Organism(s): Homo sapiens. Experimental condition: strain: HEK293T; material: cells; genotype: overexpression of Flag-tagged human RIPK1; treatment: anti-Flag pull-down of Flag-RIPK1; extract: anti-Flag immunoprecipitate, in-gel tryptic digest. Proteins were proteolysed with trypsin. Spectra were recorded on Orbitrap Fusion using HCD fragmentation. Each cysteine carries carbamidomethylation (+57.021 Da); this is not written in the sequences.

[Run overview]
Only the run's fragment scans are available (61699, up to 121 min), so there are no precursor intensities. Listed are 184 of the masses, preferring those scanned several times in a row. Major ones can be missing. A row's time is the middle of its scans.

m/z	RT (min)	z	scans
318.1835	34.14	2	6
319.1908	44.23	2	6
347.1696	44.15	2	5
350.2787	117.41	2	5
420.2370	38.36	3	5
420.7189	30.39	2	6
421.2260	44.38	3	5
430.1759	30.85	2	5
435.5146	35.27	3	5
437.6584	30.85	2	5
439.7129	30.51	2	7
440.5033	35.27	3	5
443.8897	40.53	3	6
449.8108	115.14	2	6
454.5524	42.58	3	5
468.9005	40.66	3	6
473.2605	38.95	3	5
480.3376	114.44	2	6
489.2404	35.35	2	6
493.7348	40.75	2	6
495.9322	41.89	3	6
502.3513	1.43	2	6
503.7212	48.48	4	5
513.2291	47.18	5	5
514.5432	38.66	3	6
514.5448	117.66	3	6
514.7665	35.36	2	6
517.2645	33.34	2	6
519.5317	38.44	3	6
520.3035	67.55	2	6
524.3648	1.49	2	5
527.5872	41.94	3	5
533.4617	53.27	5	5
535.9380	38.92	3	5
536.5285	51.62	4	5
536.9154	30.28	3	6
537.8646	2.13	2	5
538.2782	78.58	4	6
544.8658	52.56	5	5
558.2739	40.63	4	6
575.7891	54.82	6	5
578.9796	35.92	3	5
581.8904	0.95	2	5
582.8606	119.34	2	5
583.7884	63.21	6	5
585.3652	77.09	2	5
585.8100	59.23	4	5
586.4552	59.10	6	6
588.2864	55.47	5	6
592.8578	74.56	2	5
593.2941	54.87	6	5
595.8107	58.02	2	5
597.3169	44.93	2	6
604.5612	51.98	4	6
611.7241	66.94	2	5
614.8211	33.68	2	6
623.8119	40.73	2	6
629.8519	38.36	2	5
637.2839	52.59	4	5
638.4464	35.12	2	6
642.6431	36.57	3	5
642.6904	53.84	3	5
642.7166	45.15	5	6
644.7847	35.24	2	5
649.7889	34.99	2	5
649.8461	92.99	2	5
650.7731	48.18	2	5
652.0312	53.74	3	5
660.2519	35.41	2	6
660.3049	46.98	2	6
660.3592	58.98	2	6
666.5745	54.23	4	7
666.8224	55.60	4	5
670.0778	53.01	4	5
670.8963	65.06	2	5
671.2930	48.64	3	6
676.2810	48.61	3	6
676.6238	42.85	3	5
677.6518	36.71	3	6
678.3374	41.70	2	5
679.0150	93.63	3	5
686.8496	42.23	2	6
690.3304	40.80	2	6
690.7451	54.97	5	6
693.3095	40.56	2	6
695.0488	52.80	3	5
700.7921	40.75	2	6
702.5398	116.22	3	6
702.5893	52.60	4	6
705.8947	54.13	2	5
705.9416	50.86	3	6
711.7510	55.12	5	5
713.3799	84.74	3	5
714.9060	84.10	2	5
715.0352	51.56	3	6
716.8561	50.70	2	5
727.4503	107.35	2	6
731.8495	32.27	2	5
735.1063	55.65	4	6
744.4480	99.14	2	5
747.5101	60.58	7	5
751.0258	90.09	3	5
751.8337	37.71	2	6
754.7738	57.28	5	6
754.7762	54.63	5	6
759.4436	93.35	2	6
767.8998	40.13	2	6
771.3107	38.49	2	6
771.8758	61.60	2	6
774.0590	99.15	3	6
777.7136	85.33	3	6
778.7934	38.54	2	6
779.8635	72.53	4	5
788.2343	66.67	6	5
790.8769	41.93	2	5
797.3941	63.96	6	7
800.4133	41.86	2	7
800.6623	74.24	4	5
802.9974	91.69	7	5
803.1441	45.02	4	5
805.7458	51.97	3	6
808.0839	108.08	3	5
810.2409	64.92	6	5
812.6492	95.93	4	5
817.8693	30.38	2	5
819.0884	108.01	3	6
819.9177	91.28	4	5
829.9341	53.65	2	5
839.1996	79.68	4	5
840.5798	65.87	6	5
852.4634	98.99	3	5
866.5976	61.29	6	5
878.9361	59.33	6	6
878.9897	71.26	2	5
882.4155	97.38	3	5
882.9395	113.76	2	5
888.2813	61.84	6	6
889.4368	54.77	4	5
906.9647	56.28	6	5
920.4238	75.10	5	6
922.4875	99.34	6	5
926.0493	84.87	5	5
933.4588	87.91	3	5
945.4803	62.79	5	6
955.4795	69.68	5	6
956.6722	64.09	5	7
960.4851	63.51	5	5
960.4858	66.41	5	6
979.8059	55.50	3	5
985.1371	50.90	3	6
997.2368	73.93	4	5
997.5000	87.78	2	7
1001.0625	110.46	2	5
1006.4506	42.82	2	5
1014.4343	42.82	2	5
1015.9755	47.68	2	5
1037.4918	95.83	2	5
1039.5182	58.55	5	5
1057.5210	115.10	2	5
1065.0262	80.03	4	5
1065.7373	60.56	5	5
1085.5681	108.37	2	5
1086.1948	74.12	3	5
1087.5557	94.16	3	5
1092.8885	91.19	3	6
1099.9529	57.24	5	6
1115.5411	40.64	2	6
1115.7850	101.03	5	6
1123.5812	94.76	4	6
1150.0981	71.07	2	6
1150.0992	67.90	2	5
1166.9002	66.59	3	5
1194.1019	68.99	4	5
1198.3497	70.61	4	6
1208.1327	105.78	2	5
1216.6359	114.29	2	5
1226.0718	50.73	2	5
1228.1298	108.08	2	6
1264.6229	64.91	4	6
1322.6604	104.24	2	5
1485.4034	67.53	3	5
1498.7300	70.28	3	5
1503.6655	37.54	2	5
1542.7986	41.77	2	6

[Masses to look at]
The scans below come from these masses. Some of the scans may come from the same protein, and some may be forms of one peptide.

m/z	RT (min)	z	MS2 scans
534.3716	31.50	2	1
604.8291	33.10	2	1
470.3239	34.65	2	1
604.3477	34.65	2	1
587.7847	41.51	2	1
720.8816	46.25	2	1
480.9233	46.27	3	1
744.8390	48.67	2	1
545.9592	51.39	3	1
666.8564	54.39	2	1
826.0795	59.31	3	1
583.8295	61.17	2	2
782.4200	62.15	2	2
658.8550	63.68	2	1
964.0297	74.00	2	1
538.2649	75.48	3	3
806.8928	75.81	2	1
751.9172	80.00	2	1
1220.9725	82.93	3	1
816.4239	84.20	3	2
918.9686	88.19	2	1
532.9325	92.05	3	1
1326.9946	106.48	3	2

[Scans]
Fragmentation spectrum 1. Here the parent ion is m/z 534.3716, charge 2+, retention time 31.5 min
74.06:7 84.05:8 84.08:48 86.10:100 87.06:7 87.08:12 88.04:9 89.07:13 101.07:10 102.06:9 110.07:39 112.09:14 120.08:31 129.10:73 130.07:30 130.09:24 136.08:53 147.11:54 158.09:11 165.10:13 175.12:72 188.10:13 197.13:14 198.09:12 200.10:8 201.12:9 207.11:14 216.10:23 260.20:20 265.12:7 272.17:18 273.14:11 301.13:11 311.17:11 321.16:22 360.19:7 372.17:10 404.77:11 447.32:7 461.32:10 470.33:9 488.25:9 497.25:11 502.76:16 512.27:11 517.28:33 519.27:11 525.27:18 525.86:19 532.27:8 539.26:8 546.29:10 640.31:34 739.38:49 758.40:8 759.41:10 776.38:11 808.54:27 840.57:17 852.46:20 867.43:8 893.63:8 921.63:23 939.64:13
ID: KVTRPLLLK
Posterior probability: 0.95
Source protein: Copine-7 (CPNE7, Q9UBL6)
Fragment matches: 86.10 -> L/I immonium; 129.10 -> y1-H2O; 147.11 -> y1; 84.08 -> K-NH3 immonium; 808.54 -> b7; 130.09 -> y1-NH3; 921.63 -> b8; 260.20 -> y2; 525.86 -> precursor-NH3++; 840.57 -> y7; 112.09 -> R-NH3 immonium; 939.64 -> y8; 404.77 -> b7++; 461.32 -> b8++; 470.33 -> y8++; 893.63 -> a8; 74.06 -> T immonium
Apparently also in the isolation window: NTIVTSYNR (2+), giving 175.12 -> y1; 216.10 -> b2; 539.26 -> y4; 640.31 -> y5; 739.38 -> y6; 852.46 -> y7

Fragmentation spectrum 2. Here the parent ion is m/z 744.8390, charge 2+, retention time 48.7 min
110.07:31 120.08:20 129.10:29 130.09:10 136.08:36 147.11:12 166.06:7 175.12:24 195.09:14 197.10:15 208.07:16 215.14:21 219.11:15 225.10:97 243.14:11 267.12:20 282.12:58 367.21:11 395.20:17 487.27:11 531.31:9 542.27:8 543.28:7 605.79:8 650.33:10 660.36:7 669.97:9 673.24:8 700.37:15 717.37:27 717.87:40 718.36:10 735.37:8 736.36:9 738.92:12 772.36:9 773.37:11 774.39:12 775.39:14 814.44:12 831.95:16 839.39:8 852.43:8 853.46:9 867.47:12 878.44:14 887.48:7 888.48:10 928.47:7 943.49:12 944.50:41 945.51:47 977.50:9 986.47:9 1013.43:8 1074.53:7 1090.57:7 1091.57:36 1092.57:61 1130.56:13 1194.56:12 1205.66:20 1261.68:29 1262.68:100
ID: YMGCVEVLQSM(+15.99)R
Posterior probability: 0.90
Source protein: SHC-transforming protein 1 (SHC1, P29353) (or a close relative)
Fragment matches: 136.08 -> Y immonium; 175.12 -> y1; 267.12 -> a2; 878.44 -> y7; 1130.56 -> y10-CH4SO; 1194.56 -> y10; 814.44 -> y7-CH4SO; 650.33 -> y5; 977.50 -> y8

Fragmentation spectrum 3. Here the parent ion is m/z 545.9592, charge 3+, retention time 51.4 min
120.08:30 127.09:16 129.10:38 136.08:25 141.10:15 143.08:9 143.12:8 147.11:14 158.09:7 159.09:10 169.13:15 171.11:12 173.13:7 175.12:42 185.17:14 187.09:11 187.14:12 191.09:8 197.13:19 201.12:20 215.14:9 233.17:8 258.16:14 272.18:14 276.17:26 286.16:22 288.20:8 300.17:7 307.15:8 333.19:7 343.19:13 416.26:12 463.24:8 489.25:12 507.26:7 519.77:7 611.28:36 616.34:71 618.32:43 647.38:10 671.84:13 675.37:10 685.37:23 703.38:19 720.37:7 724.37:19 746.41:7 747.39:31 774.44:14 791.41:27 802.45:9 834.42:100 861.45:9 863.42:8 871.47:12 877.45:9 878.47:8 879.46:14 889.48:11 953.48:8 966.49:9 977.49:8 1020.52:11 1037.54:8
ID: VPPPPQSVSMAEQLR
Posterior probability: 0.99
Source protein: SHC-transforming protein 1 (SHC1, P29353)
Fragment matches: 834.42 -> y7; 616.34 -> b6; 175.12 -> y1; 747.39 -> y6; 685.37 -> b7-H2O; 703.38 -> b7; 197.13 -> b2; 169.13 -> a2; 671.84 -> y12++; 416.26 -> y3; 871.47 -> b9-H2O; 889.48 -> b9; 1020.52 -> b10; 802.45 -> b8; 288.20 -> y2; 158.09 -> y1-NH3; 507.26 -> PPPQS internal; 720.37 -> y13++

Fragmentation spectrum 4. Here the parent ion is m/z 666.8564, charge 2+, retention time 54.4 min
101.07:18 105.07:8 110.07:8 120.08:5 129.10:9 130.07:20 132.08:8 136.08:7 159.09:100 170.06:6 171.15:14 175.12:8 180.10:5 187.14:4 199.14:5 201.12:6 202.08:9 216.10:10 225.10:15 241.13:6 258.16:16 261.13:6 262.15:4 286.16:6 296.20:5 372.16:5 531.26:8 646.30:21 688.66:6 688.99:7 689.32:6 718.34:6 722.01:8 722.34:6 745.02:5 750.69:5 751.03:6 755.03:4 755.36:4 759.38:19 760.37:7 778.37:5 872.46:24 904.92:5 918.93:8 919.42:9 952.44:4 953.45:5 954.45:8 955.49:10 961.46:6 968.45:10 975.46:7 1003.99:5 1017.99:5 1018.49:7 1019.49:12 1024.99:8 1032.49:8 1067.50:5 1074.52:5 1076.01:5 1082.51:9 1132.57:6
ID: VTLM(+15.99)LLDQNNR
Posterior probability: 0.99
Source protein: TNF receptor-associated factor 2 (TRAF2, Q12933)
Fragment matches: 872.46 -> y7; 646.30 -> y5; 759.38 -> y6; 101.07 -> Q immonium; 1019.49 -> y8; 955.49 -> y8-CH4SO; 531.26 -> y4; 175.12 -> y1; 201.12 -> b2; 296.20 -> b3-H2O

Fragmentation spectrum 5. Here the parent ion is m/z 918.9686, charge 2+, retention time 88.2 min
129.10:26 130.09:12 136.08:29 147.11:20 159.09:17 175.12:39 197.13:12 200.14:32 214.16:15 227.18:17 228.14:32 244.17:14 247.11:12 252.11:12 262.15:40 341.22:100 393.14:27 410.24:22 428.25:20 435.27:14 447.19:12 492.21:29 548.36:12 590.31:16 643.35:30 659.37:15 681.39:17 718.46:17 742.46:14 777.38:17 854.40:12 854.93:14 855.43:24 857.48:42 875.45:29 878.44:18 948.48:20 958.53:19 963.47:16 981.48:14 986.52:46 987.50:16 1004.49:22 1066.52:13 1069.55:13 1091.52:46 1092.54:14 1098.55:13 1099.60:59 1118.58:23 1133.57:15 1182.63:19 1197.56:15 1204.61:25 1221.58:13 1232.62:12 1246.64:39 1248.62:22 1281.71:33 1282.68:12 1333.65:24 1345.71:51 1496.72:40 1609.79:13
ID: NLLYELSEGIDSENLK
Posterior probability: 0.99
Source protein: Isoform B of Caspase-10 (CASP10, Q92851-2) (or a close relative)
Fragment matches: 341.22 -> b3; 1091.52 -> y10; 1496.72 -> y13; 200.14 -> a2; 228.14 -> b2; 136.08 -> Y immonium; 875.45 -> y8; 129.10 -> y1-H2O; 1204.61 -> y11; 1333.65 -> y12; 1004.49 -> y9; 147.11 -> y1; 590.31 -> y5; 1609.79 -> y14; 130.09 -> y1-NH3

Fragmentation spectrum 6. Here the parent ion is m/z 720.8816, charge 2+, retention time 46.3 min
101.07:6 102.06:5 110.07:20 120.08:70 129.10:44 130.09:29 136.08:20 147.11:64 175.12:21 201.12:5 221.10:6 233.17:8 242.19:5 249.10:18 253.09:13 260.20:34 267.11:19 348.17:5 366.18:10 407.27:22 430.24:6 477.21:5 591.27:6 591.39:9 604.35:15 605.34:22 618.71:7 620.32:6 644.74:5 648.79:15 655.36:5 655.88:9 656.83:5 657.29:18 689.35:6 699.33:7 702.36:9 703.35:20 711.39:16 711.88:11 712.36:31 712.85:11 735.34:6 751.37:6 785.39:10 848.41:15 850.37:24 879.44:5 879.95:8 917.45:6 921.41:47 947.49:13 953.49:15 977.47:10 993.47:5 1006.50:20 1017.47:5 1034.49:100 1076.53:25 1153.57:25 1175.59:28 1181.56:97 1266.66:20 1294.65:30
ID: NSYVRDDAIFIK
Posterior probability: 0.98
Source protein: TNF receptor-associated factor 2 (TRAF2, Q12933)
Fragment matches: 1034.49 -> b9; 1181.56 -> b10; 120.08 -> F immonium; 147.11 -> y1; 921.41 -> b8; 129.10 -> y1-H2O; 260.20 -> y2; 1294.65 -> b11; 130.09 -> y1-NH3; 1153.57 -> a10; 850.37 -> b7; 407.27 -> y3; 136.08 -> Y immonium; 1266.66 -> a11; 1006.50 -> a9; 591.39 -> y5; 735.34 -> b6; 620.32 -> b5; 242.19 -> y2-H2O; 1017.47 -> b9-NH3

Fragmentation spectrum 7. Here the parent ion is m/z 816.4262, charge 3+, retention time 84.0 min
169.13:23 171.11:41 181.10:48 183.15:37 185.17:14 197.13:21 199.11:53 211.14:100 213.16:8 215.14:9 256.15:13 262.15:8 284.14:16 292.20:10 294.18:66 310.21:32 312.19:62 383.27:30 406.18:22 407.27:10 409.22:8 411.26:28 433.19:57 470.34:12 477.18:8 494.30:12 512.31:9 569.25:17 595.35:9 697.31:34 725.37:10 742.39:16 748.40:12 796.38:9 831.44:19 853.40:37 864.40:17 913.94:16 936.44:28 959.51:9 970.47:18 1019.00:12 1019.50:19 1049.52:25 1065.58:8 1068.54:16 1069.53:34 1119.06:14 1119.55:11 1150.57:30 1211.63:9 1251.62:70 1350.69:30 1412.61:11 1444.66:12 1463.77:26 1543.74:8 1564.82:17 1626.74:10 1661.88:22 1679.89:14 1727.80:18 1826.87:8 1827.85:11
ID: no confident match

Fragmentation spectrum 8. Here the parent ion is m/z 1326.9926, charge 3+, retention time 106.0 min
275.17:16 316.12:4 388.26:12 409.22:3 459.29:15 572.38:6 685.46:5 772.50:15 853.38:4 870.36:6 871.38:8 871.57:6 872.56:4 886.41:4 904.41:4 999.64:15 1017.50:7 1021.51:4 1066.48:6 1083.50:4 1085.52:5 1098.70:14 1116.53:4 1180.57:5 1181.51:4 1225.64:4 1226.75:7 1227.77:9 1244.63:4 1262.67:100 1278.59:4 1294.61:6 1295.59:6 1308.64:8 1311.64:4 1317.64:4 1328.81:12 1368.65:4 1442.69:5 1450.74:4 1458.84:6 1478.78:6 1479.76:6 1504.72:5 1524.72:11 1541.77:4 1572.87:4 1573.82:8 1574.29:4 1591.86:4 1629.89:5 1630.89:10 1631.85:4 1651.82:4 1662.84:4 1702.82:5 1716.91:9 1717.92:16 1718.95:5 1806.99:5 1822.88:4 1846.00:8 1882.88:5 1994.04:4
ID: AMVSYGM(+15.99)NPVDLFEANDLFESGN(+0.98)MTQVQVSLLALAGK with an M+2 precursor
Posterior probability: 0.65
Other candidates: AMVSYGM(+15.99)NPVDLFEANDLFESGNMTQVQVSLLALAGK with an M+3 precursor 0.15; AM(+15.99)VSYGMNPVDLFEANDLFESGNMTQVQVSLLALAGK with an M+3 precursor 0.10
Source protein: Calponin-2 (CNN2, Q99439)
Fragment matches for the first candidate: 1717.92 -> y17; 275.17 -> y3; 772.50 -> y8; 459.29 -> y5; 1098.70 -> y11; 388.26 -> y4; 1630.89 -> y16; 1226.75 -> y12; 870.36 -> b8; 871.57 -> y9; 1458.84 -> y14; 1066.48 -> b10; 572.38 -> y6; 685.46 -> y7; 1181.51 -> b11; 1994.04 -> y19

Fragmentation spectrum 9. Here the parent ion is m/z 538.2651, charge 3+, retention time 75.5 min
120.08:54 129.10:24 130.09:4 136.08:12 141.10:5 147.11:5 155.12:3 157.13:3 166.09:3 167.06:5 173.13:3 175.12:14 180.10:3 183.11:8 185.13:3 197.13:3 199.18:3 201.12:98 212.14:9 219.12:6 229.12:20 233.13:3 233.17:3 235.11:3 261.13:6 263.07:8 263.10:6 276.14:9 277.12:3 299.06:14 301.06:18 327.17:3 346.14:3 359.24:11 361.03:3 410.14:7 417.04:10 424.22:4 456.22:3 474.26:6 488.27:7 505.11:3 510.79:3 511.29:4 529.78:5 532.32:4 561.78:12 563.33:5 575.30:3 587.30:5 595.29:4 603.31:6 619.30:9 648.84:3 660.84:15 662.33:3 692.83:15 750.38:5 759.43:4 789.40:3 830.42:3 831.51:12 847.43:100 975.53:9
ID: DLFDM(+15.99)KPFEDALR
Posterior probability: 0.99
Source protein: SHC-transforming protein 1 (SHC1, P29353)
Fragment matches: 847.43 -> y7; 201.12 -> a2; 120.08 -> F immonium; 229.12 -> b2; 660.84 -> y11-CH4SO++; 692.83 -> y11++; 175.12 -> y1; 561.78 -> y9++; 359.24 -> y3; 276.14 -> M(+15.99)K internal; 619.30 -> y10++; 975.53 -> y8; 263.07 -> DM(+15.99) internal; 488.27 -> y8++; 410.14 -> FDM(+15.99) internal; 603.31 -> y5; 263.10 -> FD internal; 587.30 -> y10-CH4SO++; 529.78 -> y9-CH4SO++; 750.38 -> y6; 424.22 -> y7++; 157.13 -> AL-CO internal; 235.11 -> FD-CO internal; 185.13 -> AL internal; 277.12 -> FE internal

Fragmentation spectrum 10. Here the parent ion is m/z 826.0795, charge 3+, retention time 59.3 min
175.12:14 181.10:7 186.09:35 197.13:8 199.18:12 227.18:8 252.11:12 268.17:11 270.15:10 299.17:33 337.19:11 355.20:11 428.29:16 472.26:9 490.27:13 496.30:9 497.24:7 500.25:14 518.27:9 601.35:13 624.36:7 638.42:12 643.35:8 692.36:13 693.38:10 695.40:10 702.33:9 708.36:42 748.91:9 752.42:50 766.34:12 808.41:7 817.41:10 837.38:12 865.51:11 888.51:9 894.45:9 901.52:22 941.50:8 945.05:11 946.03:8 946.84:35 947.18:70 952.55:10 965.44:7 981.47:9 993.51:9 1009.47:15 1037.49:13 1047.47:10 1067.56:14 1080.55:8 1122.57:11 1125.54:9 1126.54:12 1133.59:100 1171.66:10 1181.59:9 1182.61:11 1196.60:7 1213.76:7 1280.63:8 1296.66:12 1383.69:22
ID: LLLDEHGACLSAEDSLGAQALHR
Posterior probability: 0.90
Source protein: Ankyrin repeat domain-containing protein 16 (ANKRD16, Q6P6B7)
Fragment matches: 752.42 -> y7; 1009.47 -> b9; 1067.56 -> y10; 175.12 -> y1; 199.18 -> a2; 865.51 -> y8; 1122.57 -> b10; 952.55 -> y9; 695.40 -> y6; 1125.54 -> y21++; 496.30 -> y4; 227.18 -> b2; 1280.63 -> b12; 624.36 -> y5; 1196.60 -> y11

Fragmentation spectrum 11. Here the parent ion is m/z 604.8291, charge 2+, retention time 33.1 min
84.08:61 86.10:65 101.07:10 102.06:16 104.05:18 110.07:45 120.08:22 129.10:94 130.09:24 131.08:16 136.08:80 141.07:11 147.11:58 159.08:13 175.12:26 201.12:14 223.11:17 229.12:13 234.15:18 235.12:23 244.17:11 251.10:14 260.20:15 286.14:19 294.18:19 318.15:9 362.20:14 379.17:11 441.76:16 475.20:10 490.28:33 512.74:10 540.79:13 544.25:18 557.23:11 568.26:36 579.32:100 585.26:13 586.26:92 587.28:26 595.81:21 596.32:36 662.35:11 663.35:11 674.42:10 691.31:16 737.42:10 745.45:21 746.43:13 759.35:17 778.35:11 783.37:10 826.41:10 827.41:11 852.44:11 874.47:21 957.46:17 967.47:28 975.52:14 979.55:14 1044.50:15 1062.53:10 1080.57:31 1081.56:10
ID: KLDDKDLFSK
Posterior probability: 0.90
Source protein: Copine-7 (CPNE7, Q9UBL6)
Fragment matches: 129.10 -> y1-H2O; 86.10 -> L/I immonium; 84.08 -> K-NH3 immonium; 147.11 -> y1; 596.32 -> precursor-NH3++; 1080.57 -> y9; 967.47 -> y8; 130.09 -> y1-NH3; 120.08 -> F immonium; 234.15 -> y2; 975.52 -> b8; 540.79 -> y9++; 852.44 -> y7; 737.42 -> y6; 1062.53 -> b9

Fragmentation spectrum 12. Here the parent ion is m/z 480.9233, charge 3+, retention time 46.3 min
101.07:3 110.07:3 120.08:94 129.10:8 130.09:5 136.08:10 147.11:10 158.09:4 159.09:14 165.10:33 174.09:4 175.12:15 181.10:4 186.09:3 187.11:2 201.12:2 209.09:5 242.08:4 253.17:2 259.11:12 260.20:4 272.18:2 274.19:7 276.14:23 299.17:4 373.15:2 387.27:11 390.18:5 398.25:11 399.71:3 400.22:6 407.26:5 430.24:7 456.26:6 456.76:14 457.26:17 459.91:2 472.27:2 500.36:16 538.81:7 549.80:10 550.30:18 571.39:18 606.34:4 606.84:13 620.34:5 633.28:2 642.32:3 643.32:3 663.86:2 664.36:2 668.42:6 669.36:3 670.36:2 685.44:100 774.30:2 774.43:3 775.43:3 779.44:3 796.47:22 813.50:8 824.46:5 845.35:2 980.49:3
Same neutral mass as scan 6, at another charge and at about the same time. The peaks in common include scan 6's y1, y2 and y3.
ID: NSYVRDDAIFIK
Posterior probability: 0.99
Source protein: TNF receptor-associated factor 2 (TRAF2, Q12933)
Fragment matches: 120.08 -> F immonium; 136.08 -> Y immonium; 147.11 -> y1; 129.10 -> y1-H2O; 538.81 -> y9++; 620.34 -> y10++; 130.09 -> y1-NH3; 407.26 -> y3; 260.20 -> y2; 174.09 -> a2; 664.36 -> y11++ M+1; 663.86 -> y11++
Apparently also in the isolation window: FQNALLVR (2+), giving 175.12 -> y1; 274.19 -> y2; 276.14 -> b2; 387.27 -> y3; 390.18 -> b3; 500.36 -> y4; 571.39 -> y5; 685.44 -> y6; 813.50 -> y7

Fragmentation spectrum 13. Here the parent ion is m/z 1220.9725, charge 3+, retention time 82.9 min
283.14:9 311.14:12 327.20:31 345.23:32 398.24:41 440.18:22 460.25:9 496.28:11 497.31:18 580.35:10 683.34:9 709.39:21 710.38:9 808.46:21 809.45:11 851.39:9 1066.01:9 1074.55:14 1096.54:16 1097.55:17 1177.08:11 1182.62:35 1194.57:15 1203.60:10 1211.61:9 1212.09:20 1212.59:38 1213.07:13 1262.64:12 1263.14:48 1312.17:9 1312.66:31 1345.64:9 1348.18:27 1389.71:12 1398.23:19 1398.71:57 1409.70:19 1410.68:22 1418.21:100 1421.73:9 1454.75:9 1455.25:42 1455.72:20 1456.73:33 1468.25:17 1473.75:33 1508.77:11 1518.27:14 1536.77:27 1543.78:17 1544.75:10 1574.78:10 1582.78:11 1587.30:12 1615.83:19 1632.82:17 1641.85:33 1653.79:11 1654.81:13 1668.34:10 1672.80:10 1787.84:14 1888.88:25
ID: NVLAVETVPGELVGEQAANQPAPGHPNSINFYSLK
Posterior probability: 0.60
Source protein: TBC1 domain family member 2B (TBC1D2B, Q9UPU7), if the peptide is right
Fragment matches: 1418.21 -> y27++; 398.24 -> b4; 1182.62 -> y10; 1456.73 -> y13-NH3; 1641.85 -> y15; 1473.75 -> y13; 327.20 -> b3; 808.46 -> b8-H2O; 709.39 -> b7-H2O; 1455.72 -> y13-H2O; 1409.70 -> y27-NH3++; 497.31 -> b5; 1518.27 -> y29++; 809.45 -> b8-NH3; 496.28 -> PGELV internal; 1582.78 -> y30++; 710.38 -> b7-NH3; 1211.61 -> y23-NH3++

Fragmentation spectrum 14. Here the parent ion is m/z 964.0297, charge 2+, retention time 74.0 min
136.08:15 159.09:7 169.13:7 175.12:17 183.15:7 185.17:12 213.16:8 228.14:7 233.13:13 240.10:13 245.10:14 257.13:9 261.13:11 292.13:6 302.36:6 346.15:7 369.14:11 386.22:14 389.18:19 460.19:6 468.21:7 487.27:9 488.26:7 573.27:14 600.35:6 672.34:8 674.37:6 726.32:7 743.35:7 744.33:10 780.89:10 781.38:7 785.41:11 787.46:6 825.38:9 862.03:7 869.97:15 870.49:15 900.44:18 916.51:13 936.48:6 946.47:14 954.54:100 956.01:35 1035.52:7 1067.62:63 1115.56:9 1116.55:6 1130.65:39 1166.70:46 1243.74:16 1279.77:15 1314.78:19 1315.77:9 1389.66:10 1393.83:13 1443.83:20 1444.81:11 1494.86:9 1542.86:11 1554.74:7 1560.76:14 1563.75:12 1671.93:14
ID: TSPM(+15.99)TNLVLPSAVLTPNR
Posterior probability: 0.99
Source protein: WD repeat, SAM and U-box domain-containing protein 1 (WDSUB1, Q8N9V3)
Fragment matches: 954.54 -> y9; 1067.62 -> y10; 1166.70 -> y11; 175.12 -> y1; 869.97 -> y16++; 1279.77 -> y12; 386.22 -> y3; 573.27 -> PM(+15.99)TNL internal; 1393.83 -> y13; 744.33 -> b7-NH3; 487.27 -> y4; 1494.86 -> y14; 672.34 -> PM(+15.99)TNLV internal; 346.15 -> PM(+15.99)T internal; 743.35 -> b7-H2O; 600.35 -> y5; 460.19 -> PM(+15.99)TN internal

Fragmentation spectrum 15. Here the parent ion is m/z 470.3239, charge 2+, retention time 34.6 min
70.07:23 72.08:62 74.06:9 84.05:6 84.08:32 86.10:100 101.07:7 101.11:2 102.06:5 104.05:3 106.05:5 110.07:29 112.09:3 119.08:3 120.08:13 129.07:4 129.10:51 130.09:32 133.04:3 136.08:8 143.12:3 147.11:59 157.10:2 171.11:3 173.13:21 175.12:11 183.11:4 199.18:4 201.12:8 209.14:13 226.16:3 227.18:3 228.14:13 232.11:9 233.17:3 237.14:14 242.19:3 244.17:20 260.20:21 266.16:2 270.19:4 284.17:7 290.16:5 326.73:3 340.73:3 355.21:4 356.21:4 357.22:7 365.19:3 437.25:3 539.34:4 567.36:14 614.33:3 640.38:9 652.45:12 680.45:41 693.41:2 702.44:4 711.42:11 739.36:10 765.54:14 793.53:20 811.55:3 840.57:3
Compared with scan 1, this peptide measures about 128.10 Da lighter. Shared peaks include scan 1's y1, y2 and y7. Shifted by that mass: that scan's b7 to 680.45 (b6 here), b8 to 793.53 (b7 here).
ID: VTRPLLLK
Posterior probability: 0.99
Source protein: Copine-7 (CPNE7, Q9UBL6)
Fragment matches: 86.10 -> L/I immonium; 72.08 -> V immonium; 147.11 -> y1; 129.10 -> y1-H2O; 680.45 -> b6; 84.08 -> K-NH3 immonium; 130.09 -> y1-NH3; 70.07 -> P immonium; 173.13 -> a2; 260.20 -> y2; 793.53 -> b7; 567.36 -> b5; 765.54 -> a7; 652.45 -> a6; 74.06 -> T immonium; 201.12 -> b2; 357.22 -> b3; 199.18 -> LL-CO internal; 183.11 -> b2-H2O; 355.21 -> TRP internal; 242.19 -> y2-H2O; 227.18 -> LL internal; 112.09 -> R-NH3 immonium; 840.57 -> y7; 101.11 -> K immonium

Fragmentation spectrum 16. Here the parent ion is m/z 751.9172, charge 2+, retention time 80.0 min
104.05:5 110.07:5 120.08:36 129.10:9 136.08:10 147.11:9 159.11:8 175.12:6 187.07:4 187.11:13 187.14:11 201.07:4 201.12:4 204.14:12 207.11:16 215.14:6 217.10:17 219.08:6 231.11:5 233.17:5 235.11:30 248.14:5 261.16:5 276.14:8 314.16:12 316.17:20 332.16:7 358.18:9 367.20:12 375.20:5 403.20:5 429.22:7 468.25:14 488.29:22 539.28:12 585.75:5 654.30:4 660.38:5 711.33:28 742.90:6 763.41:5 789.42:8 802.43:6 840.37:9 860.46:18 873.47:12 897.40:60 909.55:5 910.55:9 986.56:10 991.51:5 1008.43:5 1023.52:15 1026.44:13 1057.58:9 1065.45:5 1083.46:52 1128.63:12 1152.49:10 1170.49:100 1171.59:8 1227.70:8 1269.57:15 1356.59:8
ID: QFVAALADLQEAVK
Posterior probability: 0.99
Source protein: Protein TANC1 (TANC1, Q9C0D5)
Fragment matches: 120.08 -> F immonium; 873.47 -> y8; 1128.63 -> y11; 986.56 -> y9; 358.18 -> b3-NH3; 129.10 -> y1-H2O; 147.11 -> y1; 276.14 -> b2; 1227.70 -> y12; 429.22 -> b4-NH3; 742.90 -> precursor-H2O++; 802.43 -> y7; 248.14 -> a2; 375.20 -> b3
Apparently also in the isolation window: FSVSGEGEGDATYGK (2+), giving 204.14 -> y2; 235.11 -> b2; 367.20 -> y3; 468.25 -> y4; 539.28 -> y5; 711.33 -> y7; 840.37 -> y8; 897.40 -> y9; 1026.44 -> y10; 1083.46 -> y11; 1170.49 -> y12; 1269.57 -> y13; 1356.59 -> y14

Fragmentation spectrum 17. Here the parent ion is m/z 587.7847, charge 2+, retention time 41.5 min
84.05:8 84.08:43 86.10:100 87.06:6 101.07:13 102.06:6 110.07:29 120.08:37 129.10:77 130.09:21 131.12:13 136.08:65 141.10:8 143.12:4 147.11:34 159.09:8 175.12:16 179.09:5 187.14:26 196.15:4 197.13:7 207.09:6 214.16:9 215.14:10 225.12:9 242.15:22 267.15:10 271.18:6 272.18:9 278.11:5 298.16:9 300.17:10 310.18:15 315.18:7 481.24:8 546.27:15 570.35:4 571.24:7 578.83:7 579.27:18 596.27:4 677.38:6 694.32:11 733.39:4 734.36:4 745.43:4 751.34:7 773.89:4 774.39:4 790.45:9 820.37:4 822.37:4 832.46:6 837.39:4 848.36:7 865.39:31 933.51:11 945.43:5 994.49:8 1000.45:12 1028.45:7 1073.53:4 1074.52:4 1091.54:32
ID: KM(+15.99)FDVNNYK
Posterior probability: 0.35
Source protein: Transcription termination factor 1 (TTF1, Q15361), if the peptide is right
Fragment matches: 129.10 -> y1-H2O; 136.08 -> Y immonium; 84.08 -> K-NH3 immonium; 120.08 -> F immonium; 147.11 -> y1; 865.39 -> b7; 130.09 -> y1-NH3; 579.27 -> precursor-NH3++; 310.18 -> y2; 1000.45 -> a8; 1028.45 -> b8; 848.36 -> b7-NH3; 751.34 -> b6; 87.06 -> N immonium; 837.39 -> a7

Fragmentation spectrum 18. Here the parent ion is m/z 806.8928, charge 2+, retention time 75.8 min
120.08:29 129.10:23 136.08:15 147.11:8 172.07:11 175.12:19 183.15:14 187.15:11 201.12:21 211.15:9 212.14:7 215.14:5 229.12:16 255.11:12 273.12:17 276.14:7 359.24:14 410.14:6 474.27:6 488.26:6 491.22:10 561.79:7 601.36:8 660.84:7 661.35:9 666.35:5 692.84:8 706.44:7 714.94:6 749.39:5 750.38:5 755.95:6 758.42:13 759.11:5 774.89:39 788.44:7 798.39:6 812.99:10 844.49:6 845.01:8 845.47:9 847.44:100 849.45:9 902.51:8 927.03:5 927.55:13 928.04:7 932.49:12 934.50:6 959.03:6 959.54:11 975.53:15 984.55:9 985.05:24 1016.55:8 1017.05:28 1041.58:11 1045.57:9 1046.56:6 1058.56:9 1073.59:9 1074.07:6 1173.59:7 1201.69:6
The same neutral mass as scan 9, in a different charge state and at about the same time. Recurring here: that scan's y1, y3, y6, y7, y8, y8++, y9++ and y11++.
ID: DLFDM(+15.99)KPFEDALR
Posterior probability: 0.99
Source protein: SHC-transforming protein 1 (SHC1, P29353)
Fragment matches: 847.44 -> y7; 774.89 -> precursor-CH4SO++; 120.08 -> F immonium; 201.12 -> a2; 175.12 -> y1; 229.12 -> b2; 975.53 -> y8; 359.24 -> y3; 491.22 -> b4; 1058.56 -> y9-CH4SO; 692.84 -> y11++; 1173.59 -> y10-CH4SO; 660.84 -> y11-CH4SO++; 561.79 -> y9++; 410.14 -> FDM(+15.99) internal; 474.27 -> y4; 488.26 -> y8++; 750.38 -> y6

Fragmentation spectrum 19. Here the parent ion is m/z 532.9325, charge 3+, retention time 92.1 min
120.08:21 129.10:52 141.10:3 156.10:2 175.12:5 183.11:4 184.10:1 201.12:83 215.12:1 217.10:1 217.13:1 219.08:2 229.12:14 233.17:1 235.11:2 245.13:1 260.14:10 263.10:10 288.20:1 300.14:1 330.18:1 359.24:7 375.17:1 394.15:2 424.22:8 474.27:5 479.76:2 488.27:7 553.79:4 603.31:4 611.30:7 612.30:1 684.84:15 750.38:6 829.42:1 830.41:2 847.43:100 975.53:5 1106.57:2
Relative to scan 18, the neutral mass is about 16.00 Da lighter. The peaks in common include scan 18's b2, y1, y3, y4, y6, y7, y8 and y8++. Moved by the same mass, divided by the ion's charge: scan 18's y9++ to 553.79, y11++ to 684.84.
ID: DLFDMKPFEDALR
Posterior probability: 0.99
Source protein: SHC-transforming protein 1 (SHC1, P29353)
Fragment matches: 847.43 -> y7; 201.12 -> a2; 120.08 -> F immonium; 684.84 -> y11++; 229.12 -> b2; 260.14 -> MK internal; 263.10 -> FD internal; 424.22 -> y7++; 611.30 -> y10++; 488.27 -> y8++; 359.24 -> y3; 750.38 -> y6; 175.12 -> y1; 474.27 -> y4; 975.53 -> y8; 553.79 -> y9++; 603.31 -> y5; 235.11 -> FD-CO internal; 1106.57 -> y9; 830.41 -> y7-NH3; 394.15 -> FDM internal; 479.76 -> y8-NH3++; 375.17 -> DMK internal; 245.13 -> PF internal; 829.42 -> y7-H2O; 288.20 -> y2; 217.13 -> PF-CO internal

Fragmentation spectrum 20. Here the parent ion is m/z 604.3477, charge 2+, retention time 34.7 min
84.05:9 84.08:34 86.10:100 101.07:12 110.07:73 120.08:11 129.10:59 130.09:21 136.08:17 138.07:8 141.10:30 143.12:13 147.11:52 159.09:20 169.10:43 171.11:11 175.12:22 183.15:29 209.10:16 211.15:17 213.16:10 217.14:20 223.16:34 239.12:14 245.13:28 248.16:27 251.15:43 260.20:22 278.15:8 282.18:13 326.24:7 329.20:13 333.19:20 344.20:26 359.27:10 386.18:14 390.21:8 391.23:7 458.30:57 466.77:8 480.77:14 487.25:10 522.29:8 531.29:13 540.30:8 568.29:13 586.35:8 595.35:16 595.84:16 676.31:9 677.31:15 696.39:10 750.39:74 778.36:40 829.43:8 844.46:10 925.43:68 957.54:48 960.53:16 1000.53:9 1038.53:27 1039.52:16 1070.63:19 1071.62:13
ID: HLLDRDPLTK
Posterior probability: 0.99
Source protein: Copine-7 (CPNE7, Q9UBL6)
Fragment matches: 86.10 -> L/I immonium; 750.39 -> b6; 110.07 -> H immonium; 129.10 -> y1-H2O; 458.30 -> y4; 147.11 -> y1; 957.54 -> y8; 251.15 -> b2; 223.16 -> a2; 84.08 -> K-NH3 immonium; 183.15 -> PL-CO internal; 248.16 -> y2; 130.09 -> y1-NH3; 1070.63 -> y9; 211.15 -> PL internal; 595.35 -> precursor-H2O++; 960.53 -> b8; 595.84 -> precursor-NH3++; 480.77 -> b8++; 531.29 -> b9++; 844.46 -> y7; 522.29 -> b9-H2O++; 829.43 -> b7-H2O

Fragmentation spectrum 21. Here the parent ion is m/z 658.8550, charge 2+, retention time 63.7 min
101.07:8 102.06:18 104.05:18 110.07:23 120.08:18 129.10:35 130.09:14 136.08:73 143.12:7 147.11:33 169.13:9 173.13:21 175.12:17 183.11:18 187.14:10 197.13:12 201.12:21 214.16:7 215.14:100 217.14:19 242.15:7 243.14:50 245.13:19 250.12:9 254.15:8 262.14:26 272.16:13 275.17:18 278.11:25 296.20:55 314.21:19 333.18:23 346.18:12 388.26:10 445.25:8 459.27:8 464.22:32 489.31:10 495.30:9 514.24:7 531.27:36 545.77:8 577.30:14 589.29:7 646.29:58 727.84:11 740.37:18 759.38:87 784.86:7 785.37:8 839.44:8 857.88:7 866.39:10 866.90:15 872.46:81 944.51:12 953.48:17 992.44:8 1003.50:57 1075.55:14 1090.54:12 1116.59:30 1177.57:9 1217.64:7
Compared with scan 4, this peptide measures about 16.00 Da lighter. Shared peaks include that scan's b2, y1, y4, y5, y6 and y7. Shifted by that mass: scan 4's y8 to 1003.50.
ID: VTLMLLDQNNR
Posterior probability: 0.99
Source protein: TNF receptor-associated factor 2 (TRAF2, Q12933)
Fragment matches: 759.38 -> y6; 872.46 -> y7; 646.29 -> y5; 1003.50 -> y8; 296.20 -> b3-H2O; 531.27 -> y4; 1116.59 -> y9; 201.12 -> b2; 173.13 -> a2; 314.21 -> b3; 183.11 -> b2-H2O; 104.05 -> M immonium; 175.12 -> y1; 346.18 -> TLM internal; 101.07 -> Q immonium; 459.27 -> TLML internal; 445.25 -> b4; 1217.64 -> y10; 514.24 -> y4-NH3
Apparently also in the isolation window: LEYNYNSHNVYIMADK (3+), giving 147.11 -> y1; 243.14 -> b2; 262.14 -> y2; 333.18 -> y3; 464.22 -> y4; 577.30 -> y5; 740.37 -> y6; 839.44 -> y7; 953.48 -> y8; 1090.54 -> y9; 1177.57 -> y10

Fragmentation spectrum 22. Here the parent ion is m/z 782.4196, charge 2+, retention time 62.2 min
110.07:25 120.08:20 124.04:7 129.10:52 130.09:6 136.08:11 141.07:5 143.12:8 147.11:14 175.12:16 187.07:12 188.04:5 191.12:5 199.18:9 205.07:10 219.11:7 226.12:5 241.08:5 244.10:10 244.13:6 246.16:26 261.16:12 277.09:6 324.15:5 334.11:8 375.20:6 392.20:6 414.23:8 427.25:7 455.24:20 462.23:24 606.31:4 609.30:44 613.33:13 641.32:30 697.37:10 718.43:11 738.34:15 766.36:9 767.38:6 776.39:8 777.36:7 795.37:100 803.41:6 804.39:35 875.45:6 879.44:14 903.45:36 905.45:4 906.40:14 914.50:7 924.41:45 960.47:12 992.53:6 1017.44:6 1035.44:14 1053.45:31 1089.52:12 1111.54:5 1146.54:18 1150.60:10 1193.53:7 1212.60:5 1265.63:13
ID: GLKDGTILCTLMNK
Posterior probability: 0.90
Source protein: Calponin-2 (CNN2, Q99439)
Fragment matches: 129.10 -> y1-H2O; 879.44 -> y7; 147.11 -> y1; 1265.63 -> y11; 261.16 -> y2; 1150.60 -> y10; 697.37 -> y12++; 766.36 -> y6; 414.23 -> b4; 143.12 -> a2; 130.09 -> y1-NH3; 392.20 -> y3; 244.13 -> y2-NH3; 992.53 -> y8
Apparently also in the isolation window: AFVHWYVGEGM(+15.99)EEGEFSEAR (3+), giving 175.12 -> y1; 219.11 -> b2; 246.16 -> y2; 375.20 -> y3; 455.24 -> b4; 462.23 -> y4; 609.30 -> y5; 641.32 -> b5; 738.34 -> y6; 795.37 -> y7; 804.39 -> b6; 903.45 -> b7; 924.41 -> y8; 960.47 -> b8; 1053.45 -> y9; 1089.52 -> b9; 1146.54 -> b10

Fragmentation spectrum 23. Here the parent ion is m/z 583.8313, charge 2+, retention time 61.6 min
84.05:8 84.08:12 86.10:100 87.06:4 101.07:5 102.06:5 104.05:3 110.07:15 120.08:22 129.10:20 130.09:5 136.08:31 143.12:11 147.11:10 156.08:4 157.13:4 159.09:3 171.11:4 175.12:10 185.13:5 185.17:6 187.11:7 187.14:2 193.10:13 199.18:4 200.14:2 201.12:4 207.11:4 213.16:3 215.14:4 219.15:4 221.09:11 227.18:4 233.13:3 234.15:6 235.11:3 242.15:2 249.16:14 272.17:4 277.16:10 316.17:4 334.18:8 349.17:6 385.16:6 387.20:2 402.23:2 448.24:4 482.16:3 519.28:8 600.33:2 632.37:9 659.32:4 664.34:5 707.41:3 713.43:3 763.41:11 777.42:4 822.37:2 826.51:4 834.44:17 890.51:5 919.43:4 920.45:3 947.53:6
ID: YLILLQEM(+15.99)K
Posterior probability: 0.98
Source protein: TBC1 domain family member 2B (TBC1D2B, Q9UPU7)
Fragment matches: 86.10 -> L/I immonium; 136.08 -> Y immonium; 129.10 -> y1-H2O; 249.16 -> a2; 84.08 -> K-NH3 immonium; 147.11 -> y1; 277.16 -> b2; 84.05 -> E-H2O immonium; 102.06 -> E immonium; 101.07 -> Q immonium; 130.09 -> y1-NH3; 664.34 -> y5; 890.51 -> y7; 777.42 -> y6; 713.43 -> y6-CH4SO; 104.05 -> M immonium

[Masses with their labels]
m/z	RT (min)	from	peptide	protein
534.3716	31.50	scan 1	KVTRPLLLK	CPNE7
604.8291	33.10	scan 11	KLDDKDLFSK	CPNE7
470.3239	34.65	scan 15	VTRPLLLK	CPNE7
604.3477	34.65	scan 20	HLLDRDPLTK	CPNE7
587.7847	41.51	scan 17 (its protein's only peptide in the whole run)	KM(+15.99)FDVNNYK (only a guess)	TTF1, if the peptide is right (rests on one peptide)
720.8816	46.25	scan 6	NSYVRDDAIFIK	TRAF2
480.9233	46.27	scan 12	NSYVRDDAIFIK	TRAF2
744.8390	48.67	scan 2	YMGCVEVLQSM(+15.99)R	SHC1 (or a close relative)
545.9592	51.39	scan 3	VPPPPQSVSMAEQLR	SHC1
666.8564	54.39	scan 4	VTLM(+15.99)LLDQNNR	TRAF2
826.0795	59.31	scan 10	LLLDEHGACLSAEDSLGAQALHR	ANKRD16
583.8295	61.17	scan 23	YLILLQEM(+15.99)K	TBC1D2B
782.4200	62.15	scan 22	GLKDGTILCTLMNK	CNN2
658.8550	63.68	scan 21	VTLMLLDQNNR	TRAF2
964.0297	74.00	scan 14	TSPM(+15.99)TNLVLPSAVLTPNR	WDSUB1
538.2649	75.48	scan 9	DLFDM(+15.99)KPFEDALR	SHC1
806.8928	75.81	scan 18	DLFDM(+15.99)KPFEDALR	SHC1
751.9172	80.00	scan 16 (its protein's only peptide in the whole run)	QFVAALADLQEAVK	TANC1 (rests on one peptide)
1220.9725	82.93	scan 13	NVLAVETVPGELVGEQAANQPAPGHPNSINFYSLK (uncertain)	TBC1D2B, if the peptide is right
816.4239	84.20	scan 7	unknown	-
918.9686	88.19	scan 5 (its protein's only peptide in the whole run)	NLLYELSEGIDSENLK	CASP10 (or a close relative) (rests on one peptide)
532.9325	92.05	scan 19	DLFDMKPFEDALR	SHC1
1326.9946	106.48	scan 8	AMVSYGM(+15.99)NPVDLFEANDLFESGN(+0.98)MTQVQVSLLALAGK with an M+2 precursor (modification uncertain)	CNN2

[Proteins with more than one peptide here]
- Scans 1, 11, 15 and 20: 4 peptides of Copine-7 (CPNE7, Q9UBL6). These scans cover residues 32-41, 200-208 and 240-249 of its 633 residues.
- Scans 2, 3, 9, 18 and 19: 3 peptides of SHC-transforming protein 1 (SHC1, P29353). These scans cover residues 166-177 and 457-484 of its 583 residues. 1 of the peptides could also come from a close relative.
- Scans 4, 6, 12 and 21: 2 peptides of TNF receptor-associated factor 2 (TRAF2, Q12933). These scans cover residues 430-440 and 482-493 of its 501 residues.
- Scans 8 and 22: 2 peptides of Calponin-2 (CNN2, Q99439). These scans cover residues 53-66 and 94-130 of its 309 residues.